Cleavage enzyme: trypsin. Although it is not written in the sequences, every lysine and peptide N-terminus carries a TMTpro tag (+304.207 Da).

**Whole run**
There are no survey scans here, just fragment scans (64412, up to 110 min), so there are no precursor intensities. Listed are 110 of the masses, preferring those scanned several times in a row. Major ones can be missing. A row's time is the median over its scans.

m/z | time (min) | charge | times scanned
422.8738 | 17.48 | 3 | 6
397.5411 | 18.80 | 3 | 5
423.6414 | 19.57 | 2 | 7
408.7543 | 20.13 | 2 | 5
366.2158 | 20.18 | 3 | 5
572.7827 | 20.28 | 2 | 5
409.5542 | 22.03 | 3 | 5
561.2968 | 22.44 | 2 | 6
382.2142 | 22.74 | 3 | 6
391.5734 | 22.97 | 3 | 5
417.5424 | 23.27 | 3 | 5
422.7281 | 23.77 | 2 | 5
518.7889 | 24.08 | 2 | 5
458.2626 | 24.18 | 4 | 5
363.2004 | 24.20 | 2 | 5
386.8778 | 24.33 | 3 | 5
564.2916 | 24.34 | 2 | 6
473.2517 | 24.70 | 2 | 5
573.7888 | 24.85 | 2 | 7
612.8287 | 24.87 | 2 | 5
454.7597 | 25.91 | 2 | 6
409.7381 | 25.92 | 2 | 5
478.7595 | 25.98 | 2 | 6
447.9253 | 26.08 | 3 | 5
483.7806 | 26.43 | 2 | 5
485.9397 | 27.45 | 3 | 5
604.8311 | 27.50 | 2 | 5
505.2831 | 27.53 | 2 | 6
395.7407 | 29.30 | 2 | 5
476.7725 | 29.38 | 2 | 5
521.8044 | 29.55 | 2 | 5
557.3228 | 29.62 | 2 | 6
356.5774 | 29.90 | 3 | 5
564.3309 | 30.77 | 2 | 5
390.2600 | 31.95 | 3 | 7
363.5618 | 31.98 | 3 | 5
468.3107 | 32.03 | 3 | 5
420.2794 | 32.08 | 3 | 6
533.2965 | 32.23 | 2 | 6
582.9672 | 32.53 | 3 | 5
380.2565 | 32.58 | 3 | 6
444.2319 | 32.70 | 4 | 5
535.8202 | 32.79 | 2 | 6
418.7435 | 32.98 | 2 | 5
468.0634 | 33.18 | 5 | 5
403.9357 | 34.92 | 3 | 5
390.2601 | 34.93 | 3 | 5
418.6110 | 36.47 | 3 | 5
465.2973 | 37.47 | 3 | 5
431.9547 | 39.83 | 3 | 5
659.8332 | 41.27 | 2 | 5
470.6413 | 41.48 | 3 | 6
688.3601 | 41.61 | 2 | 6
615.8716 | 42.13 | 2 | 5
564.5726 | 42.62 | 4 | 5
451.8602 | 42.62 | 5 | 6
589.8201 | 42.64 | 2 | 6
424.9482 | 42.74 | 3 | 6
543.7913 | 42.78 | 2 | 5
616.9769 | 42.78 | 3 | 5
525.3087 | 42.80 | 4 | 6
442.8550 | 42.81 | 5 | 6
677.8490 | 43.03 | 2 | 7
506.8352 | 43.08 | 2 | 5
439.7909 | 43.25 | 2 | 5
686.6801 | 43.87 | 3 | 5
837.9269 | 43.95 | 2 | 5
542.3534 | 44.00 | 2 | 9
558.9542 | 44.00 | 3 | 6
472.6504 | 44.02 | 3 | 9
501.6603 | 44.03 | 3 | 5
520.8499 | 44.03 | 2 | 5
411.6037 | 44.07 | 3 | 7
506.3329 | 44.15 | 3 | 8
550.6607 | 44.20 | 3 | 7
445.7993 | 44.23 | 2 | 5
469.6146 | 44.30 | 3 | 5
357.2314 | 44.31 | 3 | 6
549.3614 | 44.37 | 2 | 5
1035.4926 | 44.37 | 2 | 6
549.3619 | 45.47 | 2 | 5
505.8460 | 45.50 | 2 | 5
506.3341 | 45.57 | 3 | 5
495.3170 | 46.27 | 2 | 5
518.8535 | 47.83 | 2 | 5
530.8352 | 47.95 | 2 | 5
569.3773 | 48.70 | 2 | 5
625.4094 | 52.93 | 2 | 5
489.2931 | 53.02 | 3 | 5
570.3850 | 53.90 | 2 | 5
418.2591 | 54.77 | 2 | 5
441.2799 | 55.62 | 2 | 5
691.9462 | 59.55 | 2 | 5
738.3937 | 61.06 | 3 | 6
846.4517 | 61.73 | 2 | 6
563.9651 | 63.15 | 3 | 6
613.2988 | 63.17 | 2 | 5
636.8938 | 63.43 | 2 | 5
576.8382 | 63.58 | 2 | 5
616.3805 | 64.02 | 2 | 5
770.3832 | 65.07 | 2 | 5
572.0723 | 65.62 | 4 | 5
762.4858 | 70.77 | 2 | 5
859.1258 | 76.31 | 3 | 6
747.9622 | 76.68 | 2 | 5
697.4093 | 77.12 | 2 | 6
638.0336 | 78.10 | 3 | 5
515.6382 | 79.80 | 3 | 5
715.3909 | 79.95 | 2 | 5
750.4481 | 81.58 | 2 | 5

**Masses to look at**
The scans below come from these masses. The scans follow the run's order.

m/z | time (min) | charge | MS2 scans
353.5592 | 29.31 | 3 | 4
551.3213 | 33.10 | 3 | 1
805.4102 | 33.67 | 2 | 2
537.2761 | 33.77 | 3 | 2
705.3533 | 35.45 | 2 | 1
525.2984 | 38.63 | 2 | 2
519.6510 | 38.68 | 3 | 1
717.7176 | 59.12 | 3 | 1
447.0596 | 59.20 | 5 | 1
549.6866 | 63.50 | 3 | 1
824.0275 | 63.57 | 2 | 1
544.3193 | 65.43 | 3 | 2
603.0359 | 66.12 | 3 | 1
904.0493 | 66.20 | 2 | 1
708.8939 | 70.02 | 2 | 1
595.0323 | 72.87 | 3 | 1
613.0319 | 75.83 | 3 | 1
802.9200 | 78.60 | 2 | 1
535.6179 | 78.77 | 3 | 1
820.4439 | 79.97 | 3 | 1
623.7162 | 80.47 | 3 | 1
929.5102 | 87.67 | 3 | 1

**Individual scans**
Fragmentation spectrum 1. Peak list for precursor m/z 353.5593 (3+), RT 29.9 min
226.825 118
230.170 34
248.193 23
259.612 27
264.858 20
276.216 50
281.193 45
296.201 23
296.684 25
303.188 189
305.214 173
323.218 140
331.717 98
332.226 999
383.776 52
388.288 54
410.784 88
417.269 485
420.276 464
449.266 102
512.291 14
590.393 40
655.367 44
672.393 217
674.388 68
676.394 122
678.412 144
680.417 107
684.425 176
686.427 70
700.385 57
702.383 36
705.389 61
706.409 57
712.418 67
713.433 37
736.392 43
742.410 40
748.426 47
Rank 1: unassigned

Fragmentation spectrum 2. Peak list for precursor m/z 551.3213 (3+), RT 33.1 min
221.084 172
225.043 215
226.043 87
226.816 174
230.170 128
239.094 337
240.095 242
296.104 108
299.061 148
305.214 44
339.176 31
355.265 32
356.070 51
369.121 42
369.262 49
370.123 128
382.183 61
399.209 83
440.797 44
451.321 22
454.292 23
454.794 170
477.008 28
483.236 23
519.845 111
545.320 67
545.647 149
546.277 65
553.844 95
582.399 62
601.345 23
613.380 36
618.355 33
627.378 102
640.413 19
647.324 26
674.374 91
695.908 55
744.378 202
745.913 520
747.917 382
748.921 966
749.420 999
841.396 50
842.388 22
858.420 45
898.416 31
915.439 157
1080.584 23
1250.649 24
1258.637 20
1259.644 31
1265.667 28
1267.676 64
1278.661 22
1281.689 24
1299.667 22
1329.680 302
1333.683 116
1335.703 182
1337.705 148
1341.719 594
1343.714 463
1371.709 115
Rank 1: KGNPTFHSR (99%)
Peaks accounted for:
mz,ion
399.209,y3
546.277,y4
647.324,y5
744.378,y6
858.420,y7
915.439,y8
369.262,b1++
454.794,b3++
553.844,b5++
627.378,b6++
695.908,b7++
382.183,y3-NH3
841.396,y7-NH3
898.416,y8-NH3
545.320,precursor-H2O+++
545.647,precursor-NH3+++
305.214,tag ion

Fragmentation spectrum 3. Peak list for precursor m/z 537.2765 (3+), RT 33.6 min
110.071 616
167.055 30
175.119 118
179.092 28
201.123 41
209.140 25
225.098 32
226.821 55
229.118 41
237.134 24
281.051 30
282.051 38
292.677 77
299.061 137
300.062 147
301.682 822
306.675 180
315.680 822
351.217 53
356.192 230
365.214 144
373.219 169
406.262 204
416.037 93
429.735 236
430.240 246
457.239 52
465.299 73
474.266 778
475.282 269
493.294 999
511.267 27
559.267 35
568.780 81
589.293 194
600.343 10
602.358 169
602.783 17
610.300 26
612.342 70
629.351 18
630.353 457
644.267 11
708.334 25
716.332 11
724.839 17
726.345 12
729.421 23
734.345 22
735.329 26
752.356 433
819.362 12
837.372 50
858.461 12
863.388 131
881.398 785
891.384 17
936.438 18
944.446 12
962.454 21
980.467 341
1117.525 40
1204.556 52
Rank 1: TSHVEYDTPTR (99%)
Peaks accounted for:
mz,ion
175.119,y1
373.219,y3
474.266,y4
589.293,y5
752.356,y6
881.398,y7
980.467,y8
1117.525,y9
559.267,y9++
1204.556,y10
602.783,y10++
406.262,b1
493.294,b2
630.353,b3
315.680,b3++
729.421,b4
365.214,b4++
858.461,b5
429.735,b5++
511.267,b6++
568.780,b7++
356.192,y3-NH3
457.239,y4-NH3
734.345,y6-H2O
735.329,y6-NH3
863.388,y7-H2O
962.454,y8-H2O
475.282,b2-H2O
612.342,b3-H2O
306.675,b3-H2O++
610.300,b8-H2O++
465.299,a2
602.358,a3
201.123,internal VE-CO
209.140,internal HV-CO
225.098,internal SH
229.118,internal VE
237.134,internal HV
110.071,imm. H
430.240,b5++ isotope

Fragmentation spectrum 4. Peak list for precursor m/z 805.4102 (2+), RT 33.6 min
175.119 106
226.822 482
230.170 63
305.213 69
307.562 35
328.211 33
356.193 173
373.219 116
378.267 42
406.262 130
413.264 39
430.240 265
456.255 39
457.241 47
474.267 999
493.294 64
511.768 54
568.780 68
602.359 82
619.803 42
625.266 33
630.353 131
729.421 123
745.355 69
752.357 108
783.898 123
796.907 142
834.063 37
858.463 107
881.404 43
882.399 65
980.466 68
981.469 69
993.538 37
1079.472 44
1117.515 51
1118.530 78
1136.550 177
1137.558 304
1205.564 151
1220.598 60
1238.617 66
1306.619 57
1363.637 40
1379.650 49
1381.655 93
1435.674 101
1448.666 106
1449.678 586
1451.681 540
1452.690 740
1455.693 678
The same neutral mass as scan 3, in a different charge state and at about the same time. Recurring here: that scan's b5, b7++, y1, y3, y4, y6, y7 and y8.
Rank 1: TSHVEYDTPTR (99%)
Peaks accounted for:
mz,ion
175.119,y1
373.219,y3
474.267,y4
752.357,y6
881.404,y7
980.466,y8
406.262,b1
493.294,b2
630.353,b3
729.421,b4
858.463,b5
1136.550,b7
568.780,b7++
356.193,y3-NH3
456.255,y4-H2O
457.241,y4-NH3
378.267,a1
602.359,a3
305.213,tag ion
981.469,y8 isotope

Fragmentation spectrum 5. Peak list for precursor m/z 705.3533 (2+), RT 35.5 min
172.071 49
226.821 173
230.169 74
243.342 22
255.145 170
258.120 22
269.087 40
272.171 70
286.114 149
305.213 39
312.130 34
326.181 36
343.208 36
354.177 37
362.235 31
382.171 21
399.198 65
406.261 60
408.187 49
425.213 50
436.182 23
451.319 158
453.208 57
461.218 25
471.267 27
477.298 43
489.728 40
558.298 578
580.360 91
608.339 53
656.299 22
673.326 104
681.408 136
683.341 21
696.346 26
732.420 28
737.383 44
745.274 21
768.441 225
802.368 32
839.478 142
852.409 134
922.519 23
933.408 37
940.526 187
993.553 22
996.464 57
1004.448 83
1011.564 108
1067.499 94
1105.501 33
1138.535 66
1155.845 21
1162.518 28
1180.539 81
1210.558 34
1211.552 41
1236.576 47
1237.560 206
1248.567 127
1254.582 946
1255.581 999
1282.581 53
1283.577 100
Rank 1: TAMEDSGAAPR (99%)
Peaks accounted for:
mz,ion
272.171,y2
343.208,y3
471.267,y5
558.298,y6
673.326,y7
802.368,y8
933.408,y9
1004.448,y10
406.261,b1
477.298,b2
608.339,b3
737.383,b4
852.409,b5
996.464,b7
1067.499,b8
1138.535,b9
255.145,y2-NH3
326.181,y3-NH3
656.299,y7-NH3
696.346,precursor-H2O++
305.213,tag ion

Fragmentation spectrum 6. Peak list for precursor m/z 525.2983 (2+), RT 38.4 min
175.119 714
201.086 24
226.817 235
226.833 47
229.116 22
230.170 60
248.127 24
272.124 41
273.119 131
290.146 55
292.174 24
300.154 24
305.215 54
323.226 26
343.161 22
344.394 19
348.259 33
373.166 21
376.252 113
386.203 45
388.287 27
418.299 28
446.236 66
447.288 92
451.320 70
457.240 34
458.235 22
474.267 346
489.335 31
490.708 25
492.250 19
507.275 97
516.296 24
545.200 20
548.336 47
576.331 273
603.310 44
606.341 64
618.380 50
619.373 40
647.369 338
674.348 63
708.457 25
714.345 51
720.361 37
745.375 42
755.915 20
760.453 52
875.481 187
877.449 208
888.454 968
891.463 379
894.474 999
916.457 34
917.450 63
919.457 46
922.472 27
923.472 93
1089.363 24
Rank 1: AAEALDR (98%)
Peaks accounted for:
mz,ion
175.119,y1
290.146,y2
474.267,y4
603.310,y5
674.348,y6
376.252,b1
447.288,b2
576.331,b3
647.369,b4
760.453,b5
875.481,b6
273.119,y2-NH3
386.203,y3-NH3
457.240,y4-NH3
348.259,a1
548.336,a3
619.373,a4
516.296,precursor-H2O++
272.124,internal AEA
300.154,internal ALD
305.215,tag ion

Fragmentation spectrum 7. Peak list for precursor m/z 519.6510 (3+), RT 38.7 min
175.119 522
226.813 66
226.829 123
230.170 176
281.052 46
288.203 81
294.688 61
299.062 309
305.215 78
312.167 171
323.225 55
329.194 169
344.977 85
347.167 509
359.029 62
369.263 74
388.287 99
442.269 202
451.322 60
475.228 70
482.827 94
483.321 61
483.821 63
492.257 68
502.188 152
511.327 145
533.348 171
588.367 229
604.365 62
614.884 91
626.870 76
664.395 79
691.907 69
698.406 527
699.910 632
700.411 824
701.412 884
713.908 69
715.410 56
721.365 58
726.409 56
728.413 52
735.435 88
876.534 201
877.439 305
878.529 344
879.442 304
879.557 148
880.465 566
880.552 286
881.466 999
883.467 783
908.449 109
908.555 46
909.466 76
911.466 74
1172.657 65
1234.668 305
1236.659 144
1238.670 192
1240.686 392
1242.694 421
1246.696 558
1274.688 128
Rank 1: KVQTYPGR (90%)
Peaks accounted for:
mz,ion
175.119,y1
329.194,y3
492.257,y4
721.365,y6
369.263,b1++
482.827,b3++
533.348,b4++
614.884,b5++
312.167,y3-NH3
475.228,y4-NH3
305.215,tag ion

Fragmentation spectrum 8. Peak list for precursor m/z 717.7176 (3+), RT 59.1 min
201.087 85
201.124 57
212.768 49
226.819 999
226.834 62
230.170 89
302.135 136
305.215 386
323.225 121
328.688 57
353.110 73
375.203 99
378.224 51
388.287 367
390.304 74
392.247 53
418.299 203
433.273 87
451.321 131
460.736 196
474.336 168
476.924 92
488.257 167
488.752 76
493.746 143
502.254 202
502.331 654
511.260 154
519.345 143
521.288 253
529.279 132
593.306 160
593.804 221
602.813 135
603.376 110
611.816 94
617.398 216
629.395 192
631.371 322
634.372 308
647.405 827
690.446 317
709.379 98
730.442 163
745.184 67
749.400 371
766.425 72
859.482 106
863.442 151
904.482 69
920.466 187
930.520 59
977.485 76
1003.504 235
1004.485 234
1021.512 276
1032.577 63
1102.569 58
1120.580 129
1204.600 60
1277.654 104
Rank 1: unknown

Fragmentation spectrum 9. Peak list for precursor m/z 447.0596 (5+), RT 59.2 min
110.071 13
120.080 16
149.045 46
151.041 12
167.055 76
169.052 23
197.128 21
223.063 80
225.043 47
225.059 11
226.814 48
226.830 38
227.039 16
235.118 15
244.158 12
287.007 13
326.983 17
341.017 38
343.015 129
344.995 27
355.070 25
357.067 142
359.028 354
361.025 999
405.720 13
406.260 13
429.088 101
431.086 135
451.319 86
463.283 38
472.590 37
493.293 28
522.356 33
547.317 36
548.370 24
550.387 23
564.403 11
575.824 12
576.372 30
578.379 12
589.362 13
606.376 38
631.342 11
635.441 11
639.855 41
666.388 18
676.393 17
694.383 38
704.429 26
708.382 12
Rank 1: TSLIPHQLNIAHDVGRR (90%)
Peaks accounted for:
mz,ion
244.158,y4++
405.720,y7++
575.824,y10++
639.855,y11++
708.382,y12++
472.590,y12+++
406.260,b1
493.293,b2
606.376,b3
631.342,y11-NH3++
578.379,a3
110.071,imm. H

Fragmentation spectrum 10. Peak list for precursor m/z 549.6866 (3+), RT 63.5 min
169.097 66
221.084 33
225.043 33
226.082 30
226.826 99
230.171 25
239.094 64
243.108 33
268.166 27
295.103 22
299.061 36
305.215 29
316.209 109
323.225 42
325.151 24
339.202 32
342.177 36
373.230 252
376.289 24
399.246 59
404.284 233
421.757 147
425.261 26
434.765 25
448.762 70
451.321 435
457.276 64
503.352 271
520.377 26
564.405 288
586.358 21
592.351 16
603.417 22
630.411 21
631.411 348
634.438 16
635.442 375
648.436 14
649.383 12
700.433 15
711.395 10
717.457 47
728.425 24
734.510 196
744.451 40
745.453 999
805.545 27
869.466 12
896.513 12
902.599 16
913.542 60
Rank 1: VVQNPAVAIK (99%)
Peaks accounted for:
mz,ion
451.321,y1
564.405,y2
635.442,y3
734.510,y4
805.545,y5
902.599,y6
404.284,b1
503.352,b2
631.411,b3
745.453,b4
913.542,b6
728.425,b4-NH3
896.513,b6-NH3
376.289,a1
603.417,a3
717.457,a4
169.097,internal PA
243.108,internal QN
268.166,internal PAV
339.202,internal PAVA
342.177,internal VQN
305.215,tag ion

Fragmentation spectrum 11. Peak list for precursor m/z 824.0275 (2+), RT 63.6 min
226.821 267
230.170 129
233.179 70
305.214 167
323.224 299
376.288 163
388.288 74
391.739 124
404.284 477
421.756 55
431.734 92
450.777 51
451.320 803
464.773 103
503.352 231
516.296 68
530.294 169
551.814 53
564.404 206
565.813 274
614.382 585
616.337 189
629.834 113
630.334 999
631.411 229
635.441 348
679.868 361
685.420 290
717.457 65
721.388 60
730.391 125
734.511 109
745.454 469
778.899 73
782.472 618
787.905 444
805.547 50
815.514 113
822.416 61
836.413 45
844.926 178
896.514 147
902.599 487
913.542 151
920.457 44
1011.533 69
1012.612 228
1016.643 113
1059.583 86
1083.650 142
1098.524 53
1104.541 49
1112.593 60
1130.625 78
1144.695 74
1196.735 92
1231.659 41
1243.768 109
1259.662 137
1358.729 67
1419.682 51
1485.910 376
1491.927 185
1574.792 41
The same neutral mass as scan 10, in a different charge state and at about the same time. Shared peaks include scan 10's b4, b6, y1, y2, y3, y4, y5 and y6.
Rank 1: VVQNPAVAIK (99%)
Peaks accounted for:
mz,ion
451.320,y1
564.404,y2
635.441,y3
734.511,y4
805.547,y5
902.599,y6
1016.643,y7
1144.695,y8
1243.768,y9
404.284,b1
503.352,b2
631.411,b3
745.454,b4
913.542,b6
1012.612,b7
1083.650,b8
1196.735,b9
614.382,b3-NH3
896.514,b6-NH3
376.288,a1
717.457,a4
815.514,precursor-NH3++
305.214,tag ion

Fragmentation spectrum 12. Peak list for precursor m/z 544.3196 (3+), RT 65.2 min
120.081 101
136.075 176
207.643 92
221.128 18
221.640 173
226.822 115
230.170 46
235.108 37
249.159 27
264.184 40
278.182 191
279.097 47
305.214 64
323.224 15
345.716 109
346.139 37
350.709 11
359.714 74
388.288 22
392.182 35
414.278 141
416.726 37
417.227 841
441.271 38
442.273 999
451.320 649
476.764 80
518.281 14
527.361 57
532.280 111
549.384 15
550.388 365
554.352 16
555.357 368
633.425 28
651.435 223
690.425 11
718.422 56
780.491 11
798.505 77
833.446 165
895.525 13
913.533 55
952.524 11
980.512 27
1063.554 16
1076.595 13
Rank 1: HLYDFTVK (99%)
Peaks accounted for:
mz,ion
451.320,y1
550.388,y2
651.435,y3
798.505,y4
913.533,y5
1076.595,y6
442.273,b1
221.640,b1++
555.357,b2
278.182,b2++
718.422,b3
359.714,b3++
833.446,b4
417.227,b4++
980.512,b5
633.425,y3-H2O
780.491,y4-H2O
895.525,y5-H2O
350.709,b3-H2O++
1063.554,b6-H2O
532.280,b6-H2O++
414.278,a1
527.361,a2
690.425,a3
952.524,a5
279.097,internal YD
392.182,internal LYD
120.081,imm. F
136.075,imm. Y
305.214,tag ion

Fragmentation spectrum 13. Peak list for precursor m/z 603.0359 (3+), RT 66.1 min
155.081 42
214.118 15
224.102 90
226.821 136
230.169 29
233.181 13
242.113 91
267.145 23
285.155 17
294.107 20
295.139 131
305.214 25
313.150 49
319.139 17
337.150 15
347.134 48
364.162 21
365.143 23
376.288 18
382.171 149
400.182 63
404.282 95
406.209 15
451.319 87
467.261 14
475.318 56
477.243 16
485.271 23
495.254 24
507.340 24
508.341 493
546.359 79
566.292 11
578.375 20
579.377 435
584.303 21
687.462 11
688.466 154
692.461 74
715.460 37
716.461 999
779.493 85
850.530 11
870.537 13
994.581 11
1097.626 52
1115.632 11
Rank 1: VAAGIPGSASLAGK (99%)
Peaks accounted for:
mz,ion
451.319,y1
508.341,y2
579.377,y3
692.461,y4
779.493,y5
850.530,y6
994.581,y8
404.282,b1
475.318,b2
546.359,b3
716.461,b5
870.537,b7
1115.632,b10
1097.626,b10-H2O
376.288,a1
688.466,a5
155.081,internal PG
224.102,internal PGS-H2O
242.113,internal PGS
313.150,internal PGSA
400.182,internal PGSAS
305.214,tag ion

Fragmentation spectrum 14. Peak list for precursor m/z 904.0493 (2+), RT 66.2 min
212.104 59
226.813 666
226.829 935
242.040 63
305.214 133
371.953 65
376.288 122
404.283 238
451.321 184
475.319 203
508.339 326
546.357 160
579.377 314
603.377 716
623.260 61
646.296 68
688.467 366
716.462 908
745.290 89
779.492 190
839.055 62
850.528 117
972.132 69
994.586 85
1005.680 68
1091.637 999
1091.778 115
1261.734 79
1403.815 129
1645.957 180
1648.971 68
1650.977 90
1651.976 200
Same neutral mass as scan 13, in a different charge state and at about the same time. The peaks in common include that scan's b3, b5, y1, y2, y3, y5, y6 and y8.
Rank 1: VAAGIPGSASLAGK (99%)
Peaks accounted for:
mz,ion
451.321,y1
508.339,y2
579.377,y3
779.492,y5
850.528,y6
994.586,y8
1091.637,y9
1261.734,y11
1403.815,y13
404.283,b1
475.319,b2
546.357,b3
603.377,b4
716.462,b5
376.288,a1
688.467,a5
305.214,tag ion

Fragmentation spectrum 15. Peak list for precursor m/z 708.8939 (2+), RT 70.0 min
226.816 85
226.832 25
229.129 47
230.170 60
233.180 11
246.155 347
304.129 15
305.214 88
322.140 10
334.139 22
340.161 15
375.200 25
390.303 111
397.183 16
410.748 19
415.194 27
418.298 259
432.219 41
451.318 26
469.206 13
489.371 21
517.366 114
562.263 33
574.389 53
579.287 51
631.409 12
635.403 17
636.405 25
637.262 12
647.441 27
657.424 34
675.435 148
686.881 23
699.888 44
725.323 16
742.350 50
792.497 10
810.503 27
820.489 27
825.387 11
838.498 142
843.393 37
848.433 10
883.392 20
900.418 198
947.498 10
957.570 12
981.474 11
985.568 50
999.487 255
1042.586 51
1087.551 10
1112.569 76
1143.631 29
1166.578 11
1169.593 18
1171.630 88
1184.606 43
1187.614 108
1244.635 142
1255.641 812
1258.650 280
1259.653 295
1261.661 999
Rank 1: LVGTYFGEAR (99%)
Peaks accounted for:
mz,ion
246.155,y2
375.200,y3
432.219,y4
579.287,y5
742.350,y6
843.393,y7
900.418,y8
999.487,y9
418.298,b1
517.366,b2
574.389,b3
675.435,b4
838.498,b5
985.568,b6
1042.586,b7
1171.630,b8
229.129,y2-NH3
415.194,y4-NH3
562.263,y5-NH3
725.323,y6-NH3
825.387,y7-H2O
883.392,y8-NH3
981.474,y9-H2O
657.424,b4-H2O
820.489,b5-H2O
390.303,a1
489.371,a2
647.441,a4
810.503,a5
957.570,a6
1143.631,a8
699.888,precursor-H2O++
304.129,internal GTY-H2O
322.140,internal GTY
334.139,internal FGE
469.206,internal GTYF
305.214,tag ion

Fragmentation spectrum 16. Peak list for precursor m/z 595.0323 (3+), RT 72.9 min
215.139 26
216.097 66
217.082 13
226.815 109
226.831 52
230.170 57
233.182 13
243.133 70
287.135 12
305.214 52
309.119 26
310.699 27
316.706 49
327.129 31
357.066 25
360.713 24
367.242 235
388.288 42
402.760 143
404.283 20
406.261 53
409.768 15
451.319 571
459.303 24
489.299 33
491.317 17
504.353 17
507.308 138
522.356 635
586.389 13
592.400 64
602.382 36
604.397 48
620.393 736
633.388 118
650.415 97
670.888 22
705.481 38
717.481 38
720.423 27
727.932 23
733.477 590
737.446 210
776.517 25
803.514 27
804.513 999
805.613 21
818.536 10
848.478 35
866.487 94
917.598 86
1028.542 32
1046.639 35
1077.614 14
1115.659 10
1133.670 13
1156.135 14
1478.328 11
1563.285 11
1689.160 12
Rank 1: TTLLAIESQAK (99%)
Peaks accounted for:
mz,ion
451.319,y1
522.356,y2
650.415,y3
737.446,y4
866.487,y5
406.261,b1
507.308,b2
620.393,b3
733.477,b4
804.513,b5
917.598,b6
1046.639,b7
1133.670,b8
633.388,y3-NH3
720.423,y4-NH3
360.713,y4-NH3++
848.478,y5-H2O
489.299,b2-H2O
602.382,b3-H2O
1115.659,b8-H2O
592.400,a3
705.481,a4
776.517,a5
215.139,internal TL
216.097,internal SQ
217.082,internal ES
243.133,internal IE
287.135,internal SQA
305.214,tag ion

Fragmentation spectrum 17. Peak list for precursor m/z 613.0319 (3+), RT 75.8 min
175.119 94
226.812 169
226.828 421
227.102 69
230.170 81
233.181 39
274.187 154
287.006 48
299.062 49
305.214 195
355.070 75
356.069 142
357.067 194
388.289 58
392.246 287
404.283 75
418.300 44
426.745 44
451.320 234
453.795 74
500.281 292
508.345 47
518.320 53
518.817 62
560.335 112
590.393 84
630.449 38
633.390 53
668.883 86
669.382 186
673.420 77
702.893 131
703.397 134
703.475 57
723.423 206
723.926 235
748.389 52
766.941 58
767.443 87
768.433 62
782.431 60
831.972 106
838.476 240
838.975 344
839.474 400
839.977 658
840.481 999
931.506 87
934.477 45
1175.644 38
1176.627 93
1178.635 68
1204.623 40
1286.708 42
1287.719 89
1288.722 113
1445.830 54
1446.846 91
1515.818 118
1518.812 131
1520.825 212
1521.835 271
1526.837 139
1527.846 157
Rank 1: SPAIEEWLRK (90%)
Peaks accounted for:
mz,ion
451.320,y1
453.795,y4++
518.320,y5++
1445.830,y9
723.423,y9++
392.246,b1
560.335,b3
673.420,b4
931.506,b6
590.393,y2-NH3
703.475,y3-NH3
305.214,tag ion
518.817,y5++ isotope
723.926,y9++ isotope

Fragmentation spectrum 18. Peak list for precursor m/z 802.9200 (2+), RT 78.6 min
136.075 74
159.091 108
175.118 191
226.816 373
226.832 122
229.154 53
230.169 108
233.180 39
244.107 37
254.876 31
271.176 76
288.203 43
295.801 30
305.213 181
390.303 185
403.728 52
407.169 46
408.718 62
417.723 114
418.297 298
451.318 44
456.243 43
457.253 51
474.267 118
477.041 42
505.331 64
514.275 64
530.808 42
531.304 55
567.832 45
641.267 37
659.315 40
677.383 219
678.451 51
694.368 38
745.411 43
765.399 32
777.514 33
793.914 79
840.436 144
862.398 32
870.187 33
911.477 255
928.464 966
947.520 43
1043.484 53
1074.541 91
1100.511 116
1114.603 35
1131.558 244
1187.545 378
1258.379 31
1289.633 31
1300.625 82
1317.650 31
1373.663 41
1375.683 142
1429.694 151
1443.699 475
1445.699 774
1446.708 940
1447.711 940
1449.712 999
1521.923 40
Rank 1: ISGDYAYGWLR (99%)
Peaks accounted for:
mz,ion
175.118,y1
288.203,y2
531.304,y4
694.368,y5
765.399,y6
928.464,y7
1043.484,y8
1100.511,y9
1187.545,y10
418.297,b1
505.331,b2
677.383,b4
840.436,b5
911.477,b6
1074.541,b7
1131.558,b8
1317.650,b9
271.176,y2-NH3
457.253,y3-NH3
514.275,y4-NH3
390.303,a1
793.914,precursor-H2O++
407.169,internal YGW
136.075,imm. Y
159.091,imm. W
305.213,tag ion

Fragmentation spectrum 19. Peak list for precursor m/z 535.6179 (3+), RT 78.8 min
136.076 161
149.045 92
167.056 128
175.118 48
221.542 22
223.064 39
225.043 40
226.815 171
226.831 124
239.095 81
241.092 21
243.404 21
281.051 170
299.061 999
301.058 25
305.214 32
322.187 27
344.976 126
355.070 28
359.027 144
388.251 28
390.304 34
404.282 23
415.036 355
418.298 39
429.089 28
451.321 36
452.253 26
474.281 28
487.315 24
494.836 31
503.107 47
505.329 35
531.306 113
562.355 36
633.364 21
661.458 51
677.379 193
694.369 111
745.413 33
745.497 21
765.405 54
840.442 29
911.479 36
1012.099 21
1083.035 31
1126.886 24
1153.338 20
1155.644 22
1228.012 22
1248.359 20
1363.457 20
Same neutral mass as scan 18, at another charge and at about the same time. Recurring here: scan 18's b2, b4, b5, b6, y1, y4, y5 and y6.
Rank 1: ISGDYAYGWLR (99%)
Peaks accounted for:
mz,ion
175.118,y1
474.281,y3
531.306,y4
694.369,y5
765.405,y6
418.298,b1
505.329,b2
562.355,b3
677.379,b4
840.442,b5
911.479,b6
487.315,b2-H2O
390.304,a1
136.076,imm. Y
305.214,tag ion

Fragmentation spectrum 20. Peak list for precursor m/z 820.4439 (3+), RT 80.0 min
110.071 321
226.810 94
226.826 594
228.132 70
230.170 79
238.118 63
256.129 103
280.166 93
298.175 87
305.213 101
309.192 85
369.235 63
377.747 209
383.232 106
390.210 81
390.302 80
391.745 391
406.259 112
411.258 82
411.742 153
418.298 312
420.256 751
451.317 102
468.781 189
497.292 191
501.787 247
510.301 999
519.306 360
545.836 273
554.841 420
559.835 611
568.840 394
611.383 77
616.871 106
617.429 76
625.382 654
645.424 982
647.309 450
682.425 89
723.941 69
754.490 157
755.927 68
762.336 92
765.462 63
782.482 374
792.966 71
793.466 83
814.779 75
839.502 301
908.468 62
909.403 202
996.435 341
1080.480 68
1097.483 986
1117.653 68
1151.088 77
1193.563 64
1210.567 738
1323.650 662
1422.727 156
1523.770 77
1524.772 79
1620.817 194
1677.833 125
Rank 1: LLNHGPTVLITSFDEQSQR (99%)
Peaks accounted for:
mz,ion
390.210,y3
647.309,y5
762.336,y6
909.403,y7
996.435,y8
1097.483,y9
1210.567,y10
1323.650,y11
1422.727,y12
1523.770,y13
1620.817,y14
1677.833,y15
418.298,b1
645.424,b3
782.482,b4
391.745,b4++
839.502,b5
420.256,b5++
468.781,b6++
519.306,b7++
568.840,b8++
625.382,b9++
765.462,b4-NH3
383.232,b4-NH3++
411.742,b5-NH3++
510.301,b7-H2O++
559.835,b8-H2O++
616.871,b9-NH3++
723.941,b11-NH3++
390.302,a1
617.429,a3
754.490,a4
228.132,internal LN
238.118,internal GPT-H2O
256.129,internal GPT
280.166,internal PTV-H2O
298.175,internal PTV
411.258,internal PTVL
110.071,imm. H
305.213,tag ion
1524.772,y13 isotope

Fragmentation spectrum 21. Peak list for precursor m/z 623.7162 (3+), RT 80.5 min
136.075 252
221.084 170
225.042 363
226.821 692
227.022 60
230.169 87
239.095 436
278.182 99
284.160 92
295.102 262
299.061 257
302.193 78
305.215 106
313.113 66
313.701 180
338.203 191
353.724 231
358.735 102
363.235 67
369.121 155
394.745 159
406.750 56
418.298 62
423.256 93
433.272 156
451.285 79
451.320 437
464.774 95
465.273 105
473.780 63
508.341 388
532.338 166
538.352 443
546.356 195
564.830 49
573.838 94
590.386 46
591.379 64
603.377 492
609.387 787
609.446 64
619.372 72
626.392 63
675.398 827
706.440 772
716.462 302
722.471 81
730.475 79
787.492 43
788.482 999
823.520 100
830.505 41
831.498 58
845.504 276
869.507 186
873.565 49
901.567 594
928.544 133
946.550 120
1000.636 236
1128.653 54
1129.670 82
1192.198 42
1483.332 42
Rank 1: QIEILVYPTGK (99%)
Peaks accounted for:
mz,ion
451.320,y1
508.341,y2
609.387,y3
706.440,y4
353.724,y4++
869.507,y5
433.272,b1
546.356,b2
675.398,b3
788.482,b4
901.567,b5
1000.636,b6
591.379,y3-H2O
136.075,imm. Y
305.215,tag ion
Probably mixed in: INALETVTIASK [z=3] - b2 532.338, y2 538.352, b3 603.377, b4 716.462, y4 722.471, y5 823.520, b5 845.504, b6 946.550

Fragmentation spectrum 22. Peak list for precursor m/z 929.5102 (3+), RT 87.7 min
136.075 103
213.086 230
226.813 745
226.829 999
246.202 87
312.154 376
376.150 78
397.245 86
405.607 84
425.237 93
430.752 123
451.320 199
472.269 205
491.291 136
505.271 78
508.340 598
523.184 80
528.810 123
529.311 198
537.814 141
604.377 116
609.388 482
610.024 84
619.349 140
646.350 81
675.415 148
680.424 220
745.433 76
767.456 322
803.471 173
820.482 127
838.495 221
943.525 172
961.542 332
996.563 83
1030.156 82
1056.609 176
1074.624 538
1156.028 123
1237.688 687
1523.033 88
Rank 1: WLAQGTIYPDVIESAASATGK (99%)
Peaks accounted for:
mz,ion
451.320,y1
508.340,y2
609.388,y3
680.424,y4
767.456,y5
838.495,y6
996.563,y8
491.291,b1
604.377,b2
675.415,b3
803.471,b4
961.542,b6
1074.624,b7
1237.688,b8
820.482,y6-H2O
943.525,b6-H2O
1056.609,b7-H2O
213.086,internal PD
312.154,internal PDV
376.150,internal YPD
425.237,internal PDVI
136.075,imm. Y

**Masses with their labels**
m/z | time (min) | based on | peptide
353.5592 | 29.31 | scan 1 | unknown
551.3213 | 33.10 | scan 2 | KGNPTFHSR
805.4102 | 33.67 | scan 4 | TSHVEYDTPTR
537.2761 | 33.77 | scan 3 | TSHVEYDTPTR
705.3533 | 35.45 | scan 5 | TAMEDSGAAPR
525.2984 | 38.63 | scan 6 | AAEALDR
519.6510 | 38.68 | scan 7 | KVQTYPGR
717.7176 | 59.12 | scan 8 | unknown
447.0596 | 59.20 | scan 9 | TSLIPHQLNIAHDVGRR
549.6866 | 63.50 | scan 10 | VVQNPAVAIK
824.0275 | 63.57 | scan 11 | VVQNPAVAIK
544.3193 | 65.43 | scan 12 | HLYDFTVK
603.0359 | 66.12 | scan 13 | VAAGIPGSASLAGK
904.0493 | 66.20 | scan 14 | VAAGIPGSASLAGK
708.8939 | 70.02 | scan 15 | LVGTYFGEAR
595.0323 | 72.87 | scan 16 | TTLLAIESQAK
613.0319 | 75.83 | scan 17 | SPAIEEWLRK
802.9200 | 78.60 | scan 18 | ISGDYAYGWLR
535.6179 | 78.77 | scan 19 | ISGDYAYGWLR
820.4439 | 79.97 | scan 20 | LLNHGPTVLITSFDEQSQR
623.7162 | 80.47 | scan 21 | QIEILVYPTGK
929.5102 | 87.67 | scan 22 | WLAQGTIYPDVIESAASATGK